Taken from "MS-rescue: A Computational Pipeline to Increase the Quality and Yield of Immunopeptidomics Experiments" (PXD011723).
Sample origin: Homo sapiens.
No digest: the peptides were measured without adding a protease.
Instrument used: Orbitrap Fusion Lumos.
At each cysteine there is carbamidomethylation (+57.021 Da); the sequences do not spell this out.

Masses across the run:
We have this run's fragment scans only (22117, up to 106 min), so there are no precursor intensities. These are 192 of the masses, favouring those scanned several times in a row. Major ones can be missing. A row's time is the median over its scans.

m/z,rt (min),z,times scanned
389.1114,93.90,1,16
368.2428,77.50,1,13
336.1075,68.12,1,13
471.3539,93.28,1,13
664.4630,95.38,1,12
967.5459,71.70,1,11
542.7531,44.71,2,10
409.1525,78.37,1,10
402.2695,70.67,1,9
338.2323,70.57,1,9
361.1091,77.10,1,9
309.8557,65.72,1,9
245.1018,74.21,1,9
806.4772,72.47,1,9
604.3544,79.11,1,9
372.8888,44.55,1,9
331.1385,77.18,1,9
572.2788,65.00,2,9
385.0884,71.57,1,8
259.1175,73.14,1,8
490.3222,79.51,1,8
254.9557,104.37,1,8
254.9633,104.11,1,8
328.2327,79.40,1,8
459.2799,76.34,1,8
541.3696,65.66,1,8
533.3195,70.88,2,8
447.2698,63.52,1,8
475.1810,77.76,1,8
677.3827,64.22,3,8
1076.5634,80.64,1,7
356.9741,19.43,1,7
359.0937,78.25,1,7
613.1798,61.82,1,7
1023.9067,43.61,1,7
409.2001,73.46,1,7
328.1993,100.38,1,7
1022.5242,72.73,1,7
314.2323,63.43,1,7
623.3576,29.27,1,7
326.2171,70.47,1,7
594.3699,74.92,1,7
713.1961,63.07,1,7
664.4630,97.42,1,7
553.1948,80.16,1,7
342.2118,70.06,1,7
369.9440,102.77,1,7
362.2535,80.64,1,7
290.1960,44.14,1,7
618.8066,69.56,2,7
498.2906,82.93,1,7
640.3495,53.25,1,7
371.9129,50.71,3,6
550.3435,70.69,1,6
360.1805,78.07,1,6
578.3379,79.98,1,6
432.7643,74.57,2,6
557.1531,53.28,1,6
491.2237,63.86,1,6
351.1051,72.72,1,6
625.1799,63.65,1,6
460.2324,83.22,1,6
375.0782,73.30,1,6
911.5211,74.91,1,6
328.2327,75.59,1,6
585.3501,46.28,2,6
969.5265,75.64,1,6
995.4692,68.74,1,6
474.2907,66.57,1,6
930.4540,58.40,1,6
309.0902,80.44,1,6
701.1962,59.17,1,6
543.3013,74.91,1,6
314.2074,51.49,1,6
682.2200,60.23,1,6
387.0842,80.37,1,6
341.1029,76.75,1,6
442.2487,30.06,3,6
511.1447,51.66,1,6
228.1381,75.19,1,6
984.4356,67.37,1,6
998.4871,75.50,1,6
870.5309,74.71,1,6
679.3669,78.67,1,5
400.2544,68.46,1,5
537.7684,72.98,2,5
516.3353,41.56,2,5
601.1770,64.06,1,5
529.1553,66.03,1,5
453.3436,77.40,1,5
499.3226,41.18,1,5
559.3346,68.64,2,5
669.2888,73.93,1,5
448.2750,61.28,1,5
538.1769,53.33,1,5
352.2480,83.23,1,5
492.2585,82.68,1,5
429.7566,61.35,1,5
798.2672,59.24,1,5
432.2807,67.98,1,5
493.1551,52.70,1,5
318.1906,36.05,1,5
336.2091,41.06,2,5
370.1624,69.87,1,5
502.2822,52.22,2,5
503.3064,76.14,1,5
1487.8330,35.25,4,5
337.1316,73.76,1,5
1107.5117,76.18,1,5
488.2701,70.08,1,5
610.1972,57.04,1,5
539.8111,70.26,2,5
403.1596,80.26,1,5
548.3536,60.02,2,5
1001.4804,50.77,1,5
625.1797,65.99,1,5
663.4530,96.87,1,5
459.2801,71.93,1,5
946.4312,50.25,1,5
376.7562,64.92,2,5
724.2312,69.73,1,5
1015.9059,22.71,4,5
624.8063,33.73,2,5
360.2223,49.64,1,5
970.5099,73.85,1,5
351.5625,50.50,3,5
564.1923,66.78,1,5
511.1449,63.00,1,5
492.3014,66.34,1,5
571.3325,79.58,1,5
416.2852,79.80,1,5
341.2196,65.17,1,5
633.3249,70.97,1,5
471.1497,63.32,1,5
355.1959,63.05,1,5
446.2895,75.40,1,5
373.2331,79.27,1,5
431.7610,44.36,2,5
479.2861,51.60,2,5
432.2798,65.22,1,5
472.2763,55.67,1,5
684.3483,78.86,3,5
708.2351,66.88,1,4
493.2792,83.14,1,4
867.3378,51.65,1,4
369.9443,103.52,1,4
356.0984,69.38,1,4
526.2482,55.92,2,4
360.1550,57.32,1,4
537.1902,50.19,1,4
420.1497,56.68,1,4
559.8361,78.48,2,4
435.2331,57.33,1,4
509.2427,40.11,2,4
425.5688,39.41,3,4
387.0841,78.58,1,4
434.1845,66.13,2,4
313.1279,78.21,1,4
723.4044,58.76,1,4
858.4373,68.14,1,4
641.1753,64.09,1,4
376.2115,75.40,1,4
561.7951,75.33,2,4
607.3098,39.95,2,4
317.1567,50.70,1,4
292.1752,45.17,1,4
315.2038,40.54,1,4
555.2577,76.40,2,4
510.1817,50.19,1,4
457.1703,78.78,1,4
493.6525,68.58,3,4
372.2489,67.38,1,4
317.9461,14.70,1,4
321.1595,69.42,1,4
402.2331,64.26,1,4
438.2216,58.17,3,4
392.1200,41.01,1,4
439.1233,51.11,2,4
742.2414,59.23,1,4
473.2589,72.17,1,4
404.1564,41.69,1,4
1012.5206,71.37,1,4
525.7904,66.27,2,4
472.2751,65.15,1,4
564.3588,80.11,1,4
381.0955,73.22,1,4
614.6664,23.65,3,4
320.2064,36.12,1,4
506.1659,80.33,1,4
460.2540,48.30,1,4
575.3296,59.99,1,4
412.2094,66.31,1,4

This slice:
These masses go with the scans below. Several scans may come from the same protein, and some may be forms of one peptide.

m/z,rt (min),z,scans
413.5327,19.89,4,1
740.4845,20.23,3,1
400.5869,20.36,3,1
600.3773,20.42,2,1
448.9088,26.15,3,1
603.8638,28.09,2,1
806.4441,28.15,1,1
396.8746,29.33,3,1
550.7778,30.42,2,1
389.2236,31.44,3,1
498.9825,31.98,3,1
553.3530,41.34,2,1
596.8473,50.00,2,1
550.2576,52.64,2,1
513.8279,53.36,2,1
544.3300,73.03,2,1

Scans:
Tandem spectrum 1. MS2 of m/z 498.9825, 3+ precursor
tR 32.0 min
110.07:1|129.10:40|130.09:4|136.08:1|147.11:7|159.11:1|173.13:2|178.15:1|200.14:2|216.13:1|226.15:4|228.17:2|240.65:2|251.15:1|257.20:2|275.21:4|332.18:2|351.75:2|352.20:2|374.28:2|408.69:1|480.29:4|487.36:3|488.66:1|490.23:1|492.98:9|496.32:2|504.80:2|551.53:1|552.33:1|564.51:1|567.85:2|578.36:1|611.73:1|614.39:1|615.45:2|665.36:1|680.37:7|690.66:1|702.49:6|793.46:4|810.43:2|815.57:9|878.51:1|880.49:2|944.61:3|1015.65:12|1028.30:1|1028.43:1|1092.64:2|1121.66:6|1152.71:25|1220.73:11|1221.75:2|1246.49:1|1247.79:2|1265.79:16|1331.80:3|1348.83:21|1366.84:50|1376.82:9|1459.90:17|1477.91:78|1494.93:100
Peak annotations:
* 147.11 = y1 +K
* 275.21 = y2 +K
* 374.28 = y3 +V
* 487.36 = y4 +L
* 615.45 = y5 +K
* 702.49 = y6 +S
* 351.75 = y6^2
* 815.57 = y7 +L
* 944.61 = y8 +E
* 1015.65 = y9 +A
* 1152.71 = y10 +H
* 1265.79 = y11 +I
* 1366.84 = y12 +T
* 480.29 = b4
* 240.65 = b4^2
* 680.37 = b6 +AE
* 793.46 = b7 +L
* 880.49 = b8 +S
* 504.80 = b9^2 +K
* 1121.66 = b10 +L
* 1220.73 = b11 +V
* 1348.83 = b12 +K
* 129.10 = y1-18
* 130.09 = y1-17
* 257.20 = y2-18
* 567.85 = y10-18^2
* 1247.79 = y11-18
* 332.18 = b6-17^2
* 552.33 = b10-18^2
* 1331.80 = b12-17
* 492.98 = parent-18^3
* 1494.93 = parent
* 216.13 = int(SK)
* 228.17 = int(VK)
* 251.15 = int(IH)
* 352.20 = int(TIH)
* 110.07 = imm. H
Best match: KTIHAELSKLVKK - near certain
From: Peptidyl-prolyl cis-trans isomerase FKBP8 (FKBP8, Q14318)

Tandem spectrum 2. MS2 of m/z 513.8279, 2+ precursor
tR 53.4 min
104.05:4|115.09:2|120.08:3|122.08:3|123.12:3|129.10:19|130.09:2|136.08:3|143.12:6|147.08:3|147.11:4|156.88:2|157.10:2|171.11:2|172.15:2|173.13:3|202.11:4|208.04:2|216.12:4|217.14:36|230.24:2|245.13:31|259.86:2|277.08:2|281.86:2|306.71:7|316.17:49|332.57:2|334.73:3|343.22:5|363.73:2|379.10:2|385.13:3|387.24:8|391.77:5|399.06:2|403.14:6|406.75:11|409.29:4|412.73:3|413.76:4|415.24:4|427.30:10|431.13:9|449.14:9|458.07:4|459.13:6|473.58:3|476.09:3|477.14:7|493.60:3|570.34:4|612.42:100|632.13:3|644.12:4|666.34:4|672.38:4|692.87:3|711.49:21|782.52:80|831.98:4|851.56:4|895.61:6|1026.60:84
Peak annotations:
* 147.11 = y1 +K
* 612.42 = y5
* 306.71 = y5^2
* 711.49 = y6 +V
* 782.52 = y7 +A
* 391.77 = y7^2
* 895.61 = y8 +L
* 245.13 = b2 +ML
* 316.17 = b3 +A
* 415.24 = b4 +V
* 129.10 = y1-18
* 130.09 = y1-17
* 217.14 = a2
* 387.24 = a4
* 143.12 = int(AV-28)
* 171.11 = int(AV)
* 104.05 = imm. M
Best match: MLAVPVRLK - near certain
From: Putative uncharacterized protein ZNF436-AS1 (ZNF436-AS1, Q8NC38)

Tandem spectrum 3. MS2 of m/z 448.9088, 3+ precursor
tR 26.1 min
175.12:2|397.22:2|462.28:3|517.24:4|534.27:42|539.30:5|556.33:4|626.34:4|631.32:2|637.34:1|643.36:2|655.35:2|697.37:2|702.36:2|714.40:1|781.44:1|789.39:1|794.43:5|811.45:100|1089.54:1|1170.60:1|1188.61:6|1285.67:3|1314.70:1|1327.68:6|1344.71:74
Peak annotations:
* 175.12 = y1 +R
* 556.33 = y4 +PQR
* 643.36 = y5 +S
* 714.40 = y6 +A
* 811.45 = y7 +P
* 1089.54 = y9 +YD
* 1188.61 = y10 +V
* 534.27 = b4
* 631.32 = b5 +P
* 702.36 = b6 +A
* 789.39 = b7 +S
* 1170.60 = b10 +PQR
* 539.30 = y4-17
* 626.34 = y5-17
* 697.37 = y6-17
* 794.43 = y7-17
* 397.22 = y7-18^2
* 517.24 = b4-17
* 1344.71 = parent
* 637.34 = int(PASPQR)
Best match: RVYDPASPQRR - near certain
From: WD repeat-containing protein 74 (WDR74, Q6RFH5)

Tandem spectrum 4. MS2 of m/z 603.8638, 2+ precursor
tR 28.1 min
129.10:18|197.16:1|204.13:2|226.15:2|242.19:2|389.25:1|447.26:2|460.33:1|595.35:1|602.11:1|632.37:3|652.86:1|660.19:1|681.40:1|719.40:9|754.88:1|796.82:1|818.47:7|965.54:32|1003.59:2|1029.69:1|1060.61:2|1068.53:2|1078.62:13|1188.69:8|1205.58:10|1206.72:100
Peak annotations:
* 204.13 = y2 +GK
* 447.26 = y5 +SGV
* 719.40 = y8 +SGK
* 818.47 = y9 +V
* 965.54 = y10 +F
* 1078.62 = y11 +I
* 242.19 = b2 +KI
* 389.25 = b3 +F
* 632.37 = b6 +VSG
* 1003.59 = b10
* 1060.61 = b11 +G
* 129.10 = y1-18
* 595.35 = parent-17^2
* 1206.72 = parent
Best match: KIFVSGKSGVGK - near certain
From: Ciliogenesis and planar polarity effector 2 (CPLANE2, Q9BU20)

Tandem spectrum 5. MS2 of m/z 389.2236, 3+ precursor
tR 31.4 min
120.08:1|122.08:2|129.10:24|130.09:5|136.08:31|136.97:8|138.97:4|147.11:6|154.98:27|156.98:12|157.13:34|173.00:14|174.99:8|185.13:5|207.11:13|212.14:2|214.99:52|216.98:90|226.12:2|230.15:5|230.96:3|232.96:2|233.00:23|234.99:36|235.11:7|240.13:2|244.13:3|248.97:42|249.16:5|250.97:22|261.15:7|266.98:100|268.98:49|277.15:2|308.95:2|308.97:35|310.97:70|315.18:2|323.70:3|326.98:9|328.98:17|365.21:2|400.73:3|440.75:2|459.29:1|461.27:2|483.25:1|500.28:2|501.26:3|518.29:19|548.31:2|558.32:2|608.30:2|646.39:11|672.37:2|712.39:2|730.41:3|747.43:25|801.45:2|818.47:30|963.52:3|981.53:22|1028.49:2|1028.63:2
Peak annotations:
* 147.11 = y1 +K
* 261.15 = y2 +N
* 461.27 = y4 +SL
* 518.29 = y5 +G
* 646.39 = y6 +K
* 323.70 = y6^2
* 747.43 = y7 +T
* 818.47 = y8 +A
* 981.53 = y9 +Y
* 185.13 = b2 +AL
* 129.10 = y1-18
* 130.09 = y1-17
* 244.13 = y2-17
* 500.28 = y5-18
* 501.26 = y5-17
* 315.18 = y6-17^2
* 730.41 = y7-17
* 365.21 = y7-18^2
* 801.45 = y8-17
* 400.73 = y8-18^2
* 963.52 = y9-18
* 157.13 = a2
* 136.08 = imm. Y
Best match: ALYATKGSLNK - near certain
From: Tetratricopeptide repeat protein 14 (TTC14, Q96N46)

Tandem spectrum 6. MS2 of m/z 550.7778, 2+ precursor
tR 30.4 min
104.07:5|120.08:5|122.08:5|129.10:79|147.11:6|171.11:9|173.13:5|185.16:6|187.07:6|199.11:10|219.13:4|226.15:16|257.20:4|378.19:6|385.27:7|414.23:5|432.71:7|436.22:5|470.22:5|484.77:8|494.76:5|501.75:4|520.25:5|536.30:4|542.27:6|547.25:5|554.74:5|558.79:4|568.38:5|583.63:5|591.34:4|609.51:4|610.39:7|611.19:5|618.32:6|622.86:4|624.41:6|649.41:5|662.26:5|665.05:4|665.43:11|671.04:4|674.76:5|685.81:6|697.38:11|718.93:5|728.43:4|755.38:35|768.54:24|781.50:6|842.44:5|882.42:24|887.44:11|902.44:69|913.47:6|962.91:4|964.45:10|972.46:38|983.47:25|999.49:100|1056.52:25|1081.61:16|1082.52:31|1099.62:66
Peak annotations:
* 219.13 = y2 +TV
* 618.32 = y5 +RDQ
* 755.38 = y6 +H
* 378.19 = y6^2
* 902.44 = y7 +F
* 999.49 = y8 +P
* 199.11 = b2 +TP
* 882.42 = b7
* 983.47 = b8 +T
* 432.71 = b7-18^2
* 171.11 = a2
* 542.27 = parent-17^2
* 120.08 = imm. F
Best match: TPFHRDQTV - near certain
From: Transcriptional activator Myb (MYB, P10242)

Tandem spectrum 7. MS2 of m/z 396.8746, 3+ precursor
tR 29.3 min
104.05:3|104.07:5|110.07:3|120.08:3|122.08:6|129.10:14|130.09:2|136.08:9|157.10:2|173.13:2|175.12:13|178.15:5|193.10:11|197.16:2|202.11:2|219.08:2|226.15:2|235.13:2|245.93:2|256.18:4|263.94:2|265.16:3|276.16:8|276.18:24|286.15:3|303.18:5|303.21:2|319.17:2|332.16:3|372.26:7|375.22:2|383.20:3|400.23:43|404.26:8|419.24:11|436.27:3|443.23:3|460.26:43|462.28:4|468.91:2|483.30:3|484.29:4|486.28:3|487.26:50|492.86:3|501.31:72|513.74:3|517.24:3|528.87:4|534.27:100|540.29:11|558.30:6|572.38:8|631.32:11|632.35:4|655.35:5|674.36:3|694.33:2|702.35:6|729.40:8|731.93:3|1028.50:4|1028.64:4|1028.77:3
Compared with scan 3, the neutral mass is about 156.10 Da lighter. Recurring here: scan 3's b4, b5, b6 and y1. Shifted by that mass: scan 3's y4 to 400.23 (y3 here), y5 to 487.26 (y4 here), y6 to 558.30 (y5 here), y7 to 655.35 (y6 here).
Peak annotations:
* 175.12 = y1 +R
* 303.18 = y2 +Q
* 400.23 = y3 +P
* 487.26 = y4 +S
* 558.30 = y5 +A
* 655.35 = y6 +P
* 256.18 = b2 +RV
* 419.24 = b3 +Y
* 534.27 = b4 +D
* 631.32 = b5 +P
* 702.35 = b6 +A
* 286.15 = y2-17
* 383.20 = y3-17
* 235.13 = y4-18^2
* 540.29 = y5-18
* 319.17 = y6-18^2
* 120.08 = b2-17^2
* 517.24 = b4-17
* 674.36 = a6
* 136.08 = imm. Y
Best match: RVYDPASPQR - near certain
From: WD repeat-containing protein 74 (WDR74, Q6RFH5)
Likely also present: KM[+15.9949]ALPMPTKR, 3+, precursor 396.89. Ions: y2 303.21, y3 404.26, b4 460.26, y4 501.31, y5 632.35, y6 729.40

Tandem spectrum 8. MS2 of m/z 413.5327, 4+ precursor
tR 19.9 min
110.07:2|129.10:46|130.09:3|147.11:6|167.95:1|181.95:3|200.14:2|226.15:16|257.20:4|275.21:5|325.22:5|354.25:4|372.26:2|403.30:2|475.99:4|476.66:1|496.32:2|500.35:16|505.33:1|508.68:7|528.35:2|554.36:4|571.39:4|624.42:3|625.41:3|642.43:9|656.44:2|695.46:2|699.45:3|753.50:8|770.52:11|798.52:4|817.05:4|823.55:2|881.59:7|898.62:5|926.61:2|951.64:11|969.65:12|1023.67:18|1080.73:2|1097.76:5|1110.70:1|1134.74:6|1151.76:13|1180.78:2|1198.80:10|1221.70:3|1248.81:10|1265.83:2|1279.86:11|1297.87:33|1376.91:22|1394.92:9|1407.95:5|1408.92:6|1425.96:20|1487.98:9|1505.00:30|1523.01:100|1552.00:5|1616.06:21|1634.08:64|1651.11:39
Peak annotations:
* 147.11 = y1 +K
* 275.21 = y2 +K
* 403.30 = y3 +K
* 500.35 = y4 +P
* 571.39 = y5 +A
* 642.43 = y6 +A
* 770.52 = y7 +K
* 898.62 = y8 +K
* 969.65 = y9 +A
* 1097.76 = y10 +K
* 1198.80 = y11 +T
* 1297.87 = y12 +V
* 325.22 = y12^4
* 1425.96 = y13 +K
* 475.99 = y13^3
* 1523.01 = y14 +P
* 226.15 = b2 +KP
* 354.25 = b3 +K
* 554.36 = b5 +VT
* 753.50 = b7 +KA
* 881.59 = b8 +K
* 1080.73 = b10 +KA
* 1151.76 = b11 +A
* 1248.81 = b12 +P
* 1376.91 = b13 +K
* 1505.00 = b14 +K
* 129.10 = y1-18
* 130.09 = y1-17
* 257.20 = y2-18
* 1180.78 = y11-18
* 1279.86 = y12-18
* 1407.95 = y13-18
* 1134.74 = b11-17
* 1487.98 = b14-17
* 1651.11 = parent
* 200.14 = int(KA)
Best match: KPKVTKAKKAAPKKK - near certain
From: Histone H1.3 (H1-3, P16402)

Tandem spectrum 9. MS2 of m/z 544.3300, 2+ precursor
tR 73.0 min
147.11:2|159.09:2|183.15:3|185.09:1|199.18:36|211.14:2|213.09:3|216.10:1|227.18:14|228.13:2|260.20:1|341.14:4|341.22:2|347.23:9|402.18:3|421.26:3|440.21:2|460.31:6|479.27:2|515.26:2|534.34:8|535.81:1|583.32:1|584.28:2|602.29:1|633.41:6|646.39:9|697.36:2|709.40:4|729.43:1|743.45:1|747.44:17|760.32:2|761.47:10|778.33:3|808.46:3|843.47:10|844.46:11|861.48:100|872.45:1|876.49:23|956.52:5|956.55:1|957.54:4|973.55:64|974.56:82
Peak annotations:
* 147.11 = y1 +K
* 260.20 = y2 +L
* 347.23 = y3 +S
* 460.31 = y4 +I
* 646.39 = y5 +W
* 747.44 = y6 +T
* 861.48 = y7 +N
* 974.56 = y8 +L
* 227.18 = b2 +IL
* 341.22 = b3 +N
* 729.43 = y6-18
* 843.47 = y7-18
* 844.46 = y7-17
* 956.55 = y8-18
* 957.54 = y8-17
* 199.18 = a2
* 535.81 = parent-17^2
* 216.10 = int(NT)
* 228.13 = int(LN)
* 402.18 = int(NTW)
* 515.26 = int(LNTW)
* 159.09 = imm. W
Best match: ILNTWISLK - near certain
From: Bifunctional phosphoribosylaminoimidazole carboxylase/phosphoribosylaminoimidazole succinocarboxamide synthetase (PAICS, P22234)
Likely also present: LPDQVLRVF, 2+, precursor 543.82. Ions: b2 211.14, y3 421.26, y4 534.34, y5 633.41, y6 761.47, y7 876.49, y8 973.55

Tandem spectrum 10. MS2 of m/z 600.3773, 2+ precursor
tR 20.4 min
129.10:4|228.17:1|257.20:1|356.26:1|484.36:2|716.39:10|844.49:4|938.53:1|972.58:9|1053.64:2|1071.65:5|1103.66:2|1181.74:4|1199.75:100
Peak annotations:
* 716.39 = y8
* 844.49 = y9 +K
* 972.58 = y10 +K
* 1071.65 = y11 +V
* 228.17 = b2 +KV
* 356.26 = b3 +K
* 484.36 = b4 +K
* 1053.64 = b11
* 129.10 = y1-18
* 1199.75 = parent
Best match: KVKKPATAAGTK - very likely
From: Histone H1.3 (H1-3, P16402)

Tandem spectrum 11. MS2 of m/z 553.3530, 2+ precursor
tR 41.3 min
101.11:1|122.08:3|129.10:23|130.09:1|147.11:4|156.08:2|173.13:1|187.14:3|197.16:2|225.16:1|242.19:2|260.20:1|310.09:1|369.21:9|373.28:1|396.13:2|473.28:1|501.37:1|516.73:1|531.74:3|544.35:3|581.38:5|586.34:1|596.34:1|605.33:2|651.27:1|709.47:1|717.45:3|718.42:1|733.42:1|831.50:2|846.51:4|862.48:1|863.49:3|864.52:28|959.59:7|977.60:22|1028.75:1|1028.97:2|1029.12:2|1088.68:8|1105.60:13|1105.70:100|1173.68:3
Peak annotations:
* 147.11 = y1 +K
* 260.20 = y2 +L
* 373.28 = y3 +L
* 501.37 = y4 +K
* 717.45 = y6 +SE
* 864.52 = y7 +F
* 977.60 = y8 +L
* 242.19 = b2 +KL
* 605.33 = b5 +FSE
* 733.42 = b6 +K
* 846.51 = b7 +L
* 959.59 = b8 +L
* 129.10 = y1-18
* 130.09 = y1-17
* 225.16 = b2-17
* 101.11 = a1
* 544.35 = parent-18^2
* 1105.70 = parent
Best match: KLFSEKLLK - near certain
From: Peroxisomal acyl-coenzyme A oxidase 1 (ACOX1, Q15067)

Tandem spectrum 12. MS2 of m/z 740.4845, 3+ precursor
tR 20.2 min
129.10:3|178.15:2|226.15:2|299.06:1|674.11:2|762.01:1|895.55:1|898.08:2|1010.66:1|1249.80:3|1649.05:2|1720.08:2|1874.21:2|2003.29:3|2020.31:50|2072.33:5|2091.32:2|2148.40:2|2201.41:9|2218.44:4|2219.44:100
Peak annotations:
* 762.01 = y14^2
* 898.08 = y17^2 +SGK
* 2020.31 = y19 +PK
* 1010.66 = y19^2
* 674.11 = y19^3
* 2148.40 = y20 +K
* 1649.05 = b16
* 1720.08 = b17 +A
* 129.10 = y1-18
* 2003.29 = y19-17
* 2219.44 = parent
Best match: AKPKSGKPKVTKAKKAAPKKK - very likely
From: Histone H1.3 (H1-3, P16402)

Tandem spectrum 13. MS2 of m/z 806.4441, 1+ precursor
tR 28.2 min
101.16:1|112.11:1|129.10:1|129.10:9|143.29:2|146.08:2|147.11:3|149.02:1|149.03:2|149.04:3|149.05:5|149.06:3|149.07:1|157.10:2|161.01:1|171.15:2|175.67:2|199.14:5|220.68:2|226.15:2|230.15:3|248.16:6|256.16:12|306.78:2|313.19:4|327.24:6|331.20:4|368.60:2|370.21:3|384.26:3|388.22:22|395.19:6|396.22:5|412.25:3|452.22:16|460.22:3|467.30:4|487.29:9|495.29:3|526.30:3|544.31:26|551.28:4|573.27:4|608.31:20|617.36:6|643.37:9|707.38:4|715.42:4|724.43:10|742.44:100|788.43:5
Peak annotations:
* 147.11 = y1 +K
* 248.16 = y2 +T
* 395.19 = y3 +M[+15.9949]
* 452.22 = y4 +G
* 551.28 = y5 +V
* 608.31 = y6 +G
* 707.38 = y7 +V
* 199.14 = b2 +VV
* 256.16 = b3 +G
* 412.25 = b5 +VG
* 129.10 = y1-18
* 230.15 = y2-18
* 331.20 = y3-64
* 388.22 = y4-64
* 487.29 = y5-64
* 544.31 = y6-64
* 643.37 = y7-64
* 495.29 = b6-64
* 171.15 = a2
* 384.26 = a5
* 742.44 = parent-64
* 788.43 = parent-18
* 313.19 = int(VGVG)
Best match: VVGVGM[+15.9949]TK - near certain
From: Sterol carrier protein 2 (SCP2, P22307)

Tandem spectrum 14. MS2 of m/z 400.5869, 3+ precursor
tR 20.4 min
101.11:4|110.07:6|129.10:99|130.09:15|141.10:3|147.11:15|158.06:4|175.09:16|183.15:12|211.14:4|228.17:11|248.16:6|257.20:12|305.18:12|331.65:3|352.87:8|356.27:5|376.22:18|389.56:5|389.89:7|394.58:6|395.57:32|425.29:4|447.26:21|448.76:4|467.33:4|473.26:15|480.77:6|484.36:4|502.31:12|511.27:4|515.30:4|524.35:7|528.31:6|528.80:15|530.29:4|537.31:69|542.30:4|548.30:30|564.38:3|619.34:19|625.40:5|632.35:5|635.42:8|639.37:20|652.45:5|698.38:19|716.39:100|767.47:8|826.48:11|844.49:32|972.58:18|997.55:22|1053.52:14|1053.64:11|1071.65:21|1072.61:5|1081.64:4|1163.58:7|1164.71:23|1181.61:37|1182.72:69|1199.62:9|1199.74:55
The same neutral mass as scan 10, in a different charge state and at about the same time. Shared peaks include scan 10's b2, b3, b4, b11, y8, y9, y10 and y11.
Peak annotations:
* 147.11 = y1 +K
* 248.16 = y2 +T
* 305.18 = y3 +G
* 376.22 = y4 +A
* 447.26 = y5 +A
* 548.30 = y6 +T
* 619.34 = y7 +A
* 716.39 = y8 +P
* 844.49 = y9 +K
* 972.58 = y10 +K
* 1071.65 = y11 +V
* 228.17 = b2 +KV
* 356.27 = b3 +K
* 484.36 = b4 +K
* 652.45 = b6 +PA
* 1053.64 = b11
* 129.10 = y1-18
* 130.09 = y1-17
* 530.29 = y6-18
* 698.38 = y8-18
* 826.48 = y9-18
* 211.14 = b2-17
* 467.33 = b4-17
* 564.38 = b5-17
* 635.42 = b6-17
* 101.11 = a1
* 394.58 = parent-18^3
* 1199.74 = parent
* 425.29 = int(KKPA)
Best match: KVKKPATAAGTK - near certain
From: Histone H1.3 (H1-3, P16402)

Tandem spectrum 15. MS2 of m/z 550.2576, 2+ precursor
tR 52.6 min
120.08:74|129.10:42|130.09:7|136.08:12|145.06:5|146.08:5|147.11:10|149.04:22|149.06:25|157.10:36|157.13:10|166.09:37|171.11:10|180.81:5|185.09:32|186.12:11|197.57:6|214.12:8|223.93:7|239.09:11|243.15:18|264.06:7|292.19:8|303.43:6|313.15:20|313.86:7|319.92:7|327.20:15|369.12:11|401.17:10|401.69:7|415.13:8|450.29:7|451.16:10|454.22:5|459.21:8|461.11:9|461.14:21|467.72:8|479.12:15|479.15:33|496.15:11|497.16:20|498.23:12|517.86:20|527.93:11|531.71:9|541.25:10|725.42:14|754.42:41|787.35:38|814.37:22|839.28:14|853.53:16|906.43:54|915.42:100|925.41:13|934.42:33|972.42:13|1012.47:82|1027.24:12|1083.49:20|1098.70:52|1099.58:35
Peak annotations:
* 166.09 = y1 +F
* 313.15 = y2 +F
* 814.37 = y7
* 915.42 = y8 +T
* 1012.47 = y9 +P
* 185.09 = b2 +SP
* 401.17 = b4 +TD
* 787.35 = b8
* 934.42 = b9 +F
* 467.72 = b9^2
* 498.23 = y9-17^2
* 459.21 = b9-17^2
* 157.10 = a2
* 906.43 = a9
* 541.25 = parent-18^2
* 145.06 = int(SG)
* 120.08 = imm. F
Best match: SPTDKSGNFF - near certain
From: Transcriptional activator Myb (MYB, P10242)

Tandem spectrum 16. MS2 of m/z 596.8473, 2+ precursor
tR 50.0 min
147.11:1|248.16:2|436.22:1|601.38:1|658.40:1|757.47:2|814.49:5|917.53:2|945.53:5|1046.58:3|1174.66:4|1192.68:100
Peak annotations:
* 147.11 = y1 +K
* 248.16 = y2 +T
* 436.22 = y4 +GM
* 601.38 = b5
* 658.40 = b6 +G
* 757.47 = b7 +V
* 814.49 = b8 +G
* 945.53 = b9 +M
* 1046.58 = b10 +T
* 917.53 = a9
* 1192.68 = parent
Best match: RVFVVGVGMTK - near certain
From: Sterol carrier protein 2 (SCP2, P22307)

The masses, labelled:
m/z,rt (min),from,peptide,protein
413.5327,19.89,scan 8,KPKVTKAKKAAPKKK,H1-3
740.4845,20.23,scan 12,AKPKSGKPKVTKAKKAAPKKK,H1-3
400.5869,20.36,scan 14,KVKKPATAAGTK,H1-3
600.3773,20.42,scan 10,KVKKPATAAGTK,H1-3
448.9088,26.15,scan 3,RVYDPASPQRR,WDR74
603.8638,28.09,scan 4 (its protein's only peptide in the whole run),KIFVSGKSGVGK,CPLANE2 (rests on one peptide)
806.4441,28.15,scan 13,VVGVGM[+15.9949]TK,SCP2
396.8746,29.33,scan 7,RVYDPASPQR,WDR74
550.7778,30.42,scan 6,TPFHRDQTV,MYB
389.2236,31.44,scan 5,ALYATKGSLNK,TTC14
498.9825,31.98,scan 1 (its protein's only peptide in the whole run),KTIHAELSKLVKK,FKBP8 (rests on one peptide)
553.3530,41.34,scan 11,KLFSEKLLK,ACOX1
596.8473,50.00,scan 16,RVFVVGVGMTK,SCP2
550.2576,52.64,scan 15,SPTDKSGNFF,MYB
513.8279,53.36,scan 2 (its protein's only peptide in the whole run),MLAVPVRLK,ZNF436-AS1 (rests on one peptide)
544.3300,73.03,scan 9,ILNTWISLK,PAICS

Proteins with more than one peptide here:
- Scans 3 and 7: 2 peptides of WD repeat-containing protein 74 (WDR74, Q6RFH5). These scans cover residues 208-218 of its 385 residues.
- Scans 6 and 15: 2 peptides of Transcriptional activator Myb (MYB, P10242). These scans cover residues 433-441 and 532-541 of its 640 residues.
- Scans 8, 10, 12 and 14: 3 peptides of Histone H1.3 (H1-3, P16402). These scans cover residues 158-169 and 201-221 of its 221 residues.
- Scans 13 and 16: 2 peptides of Sterol carrier protein 2 (SCP2, P22307). These scans cover residues 13-23 of its 547 residues.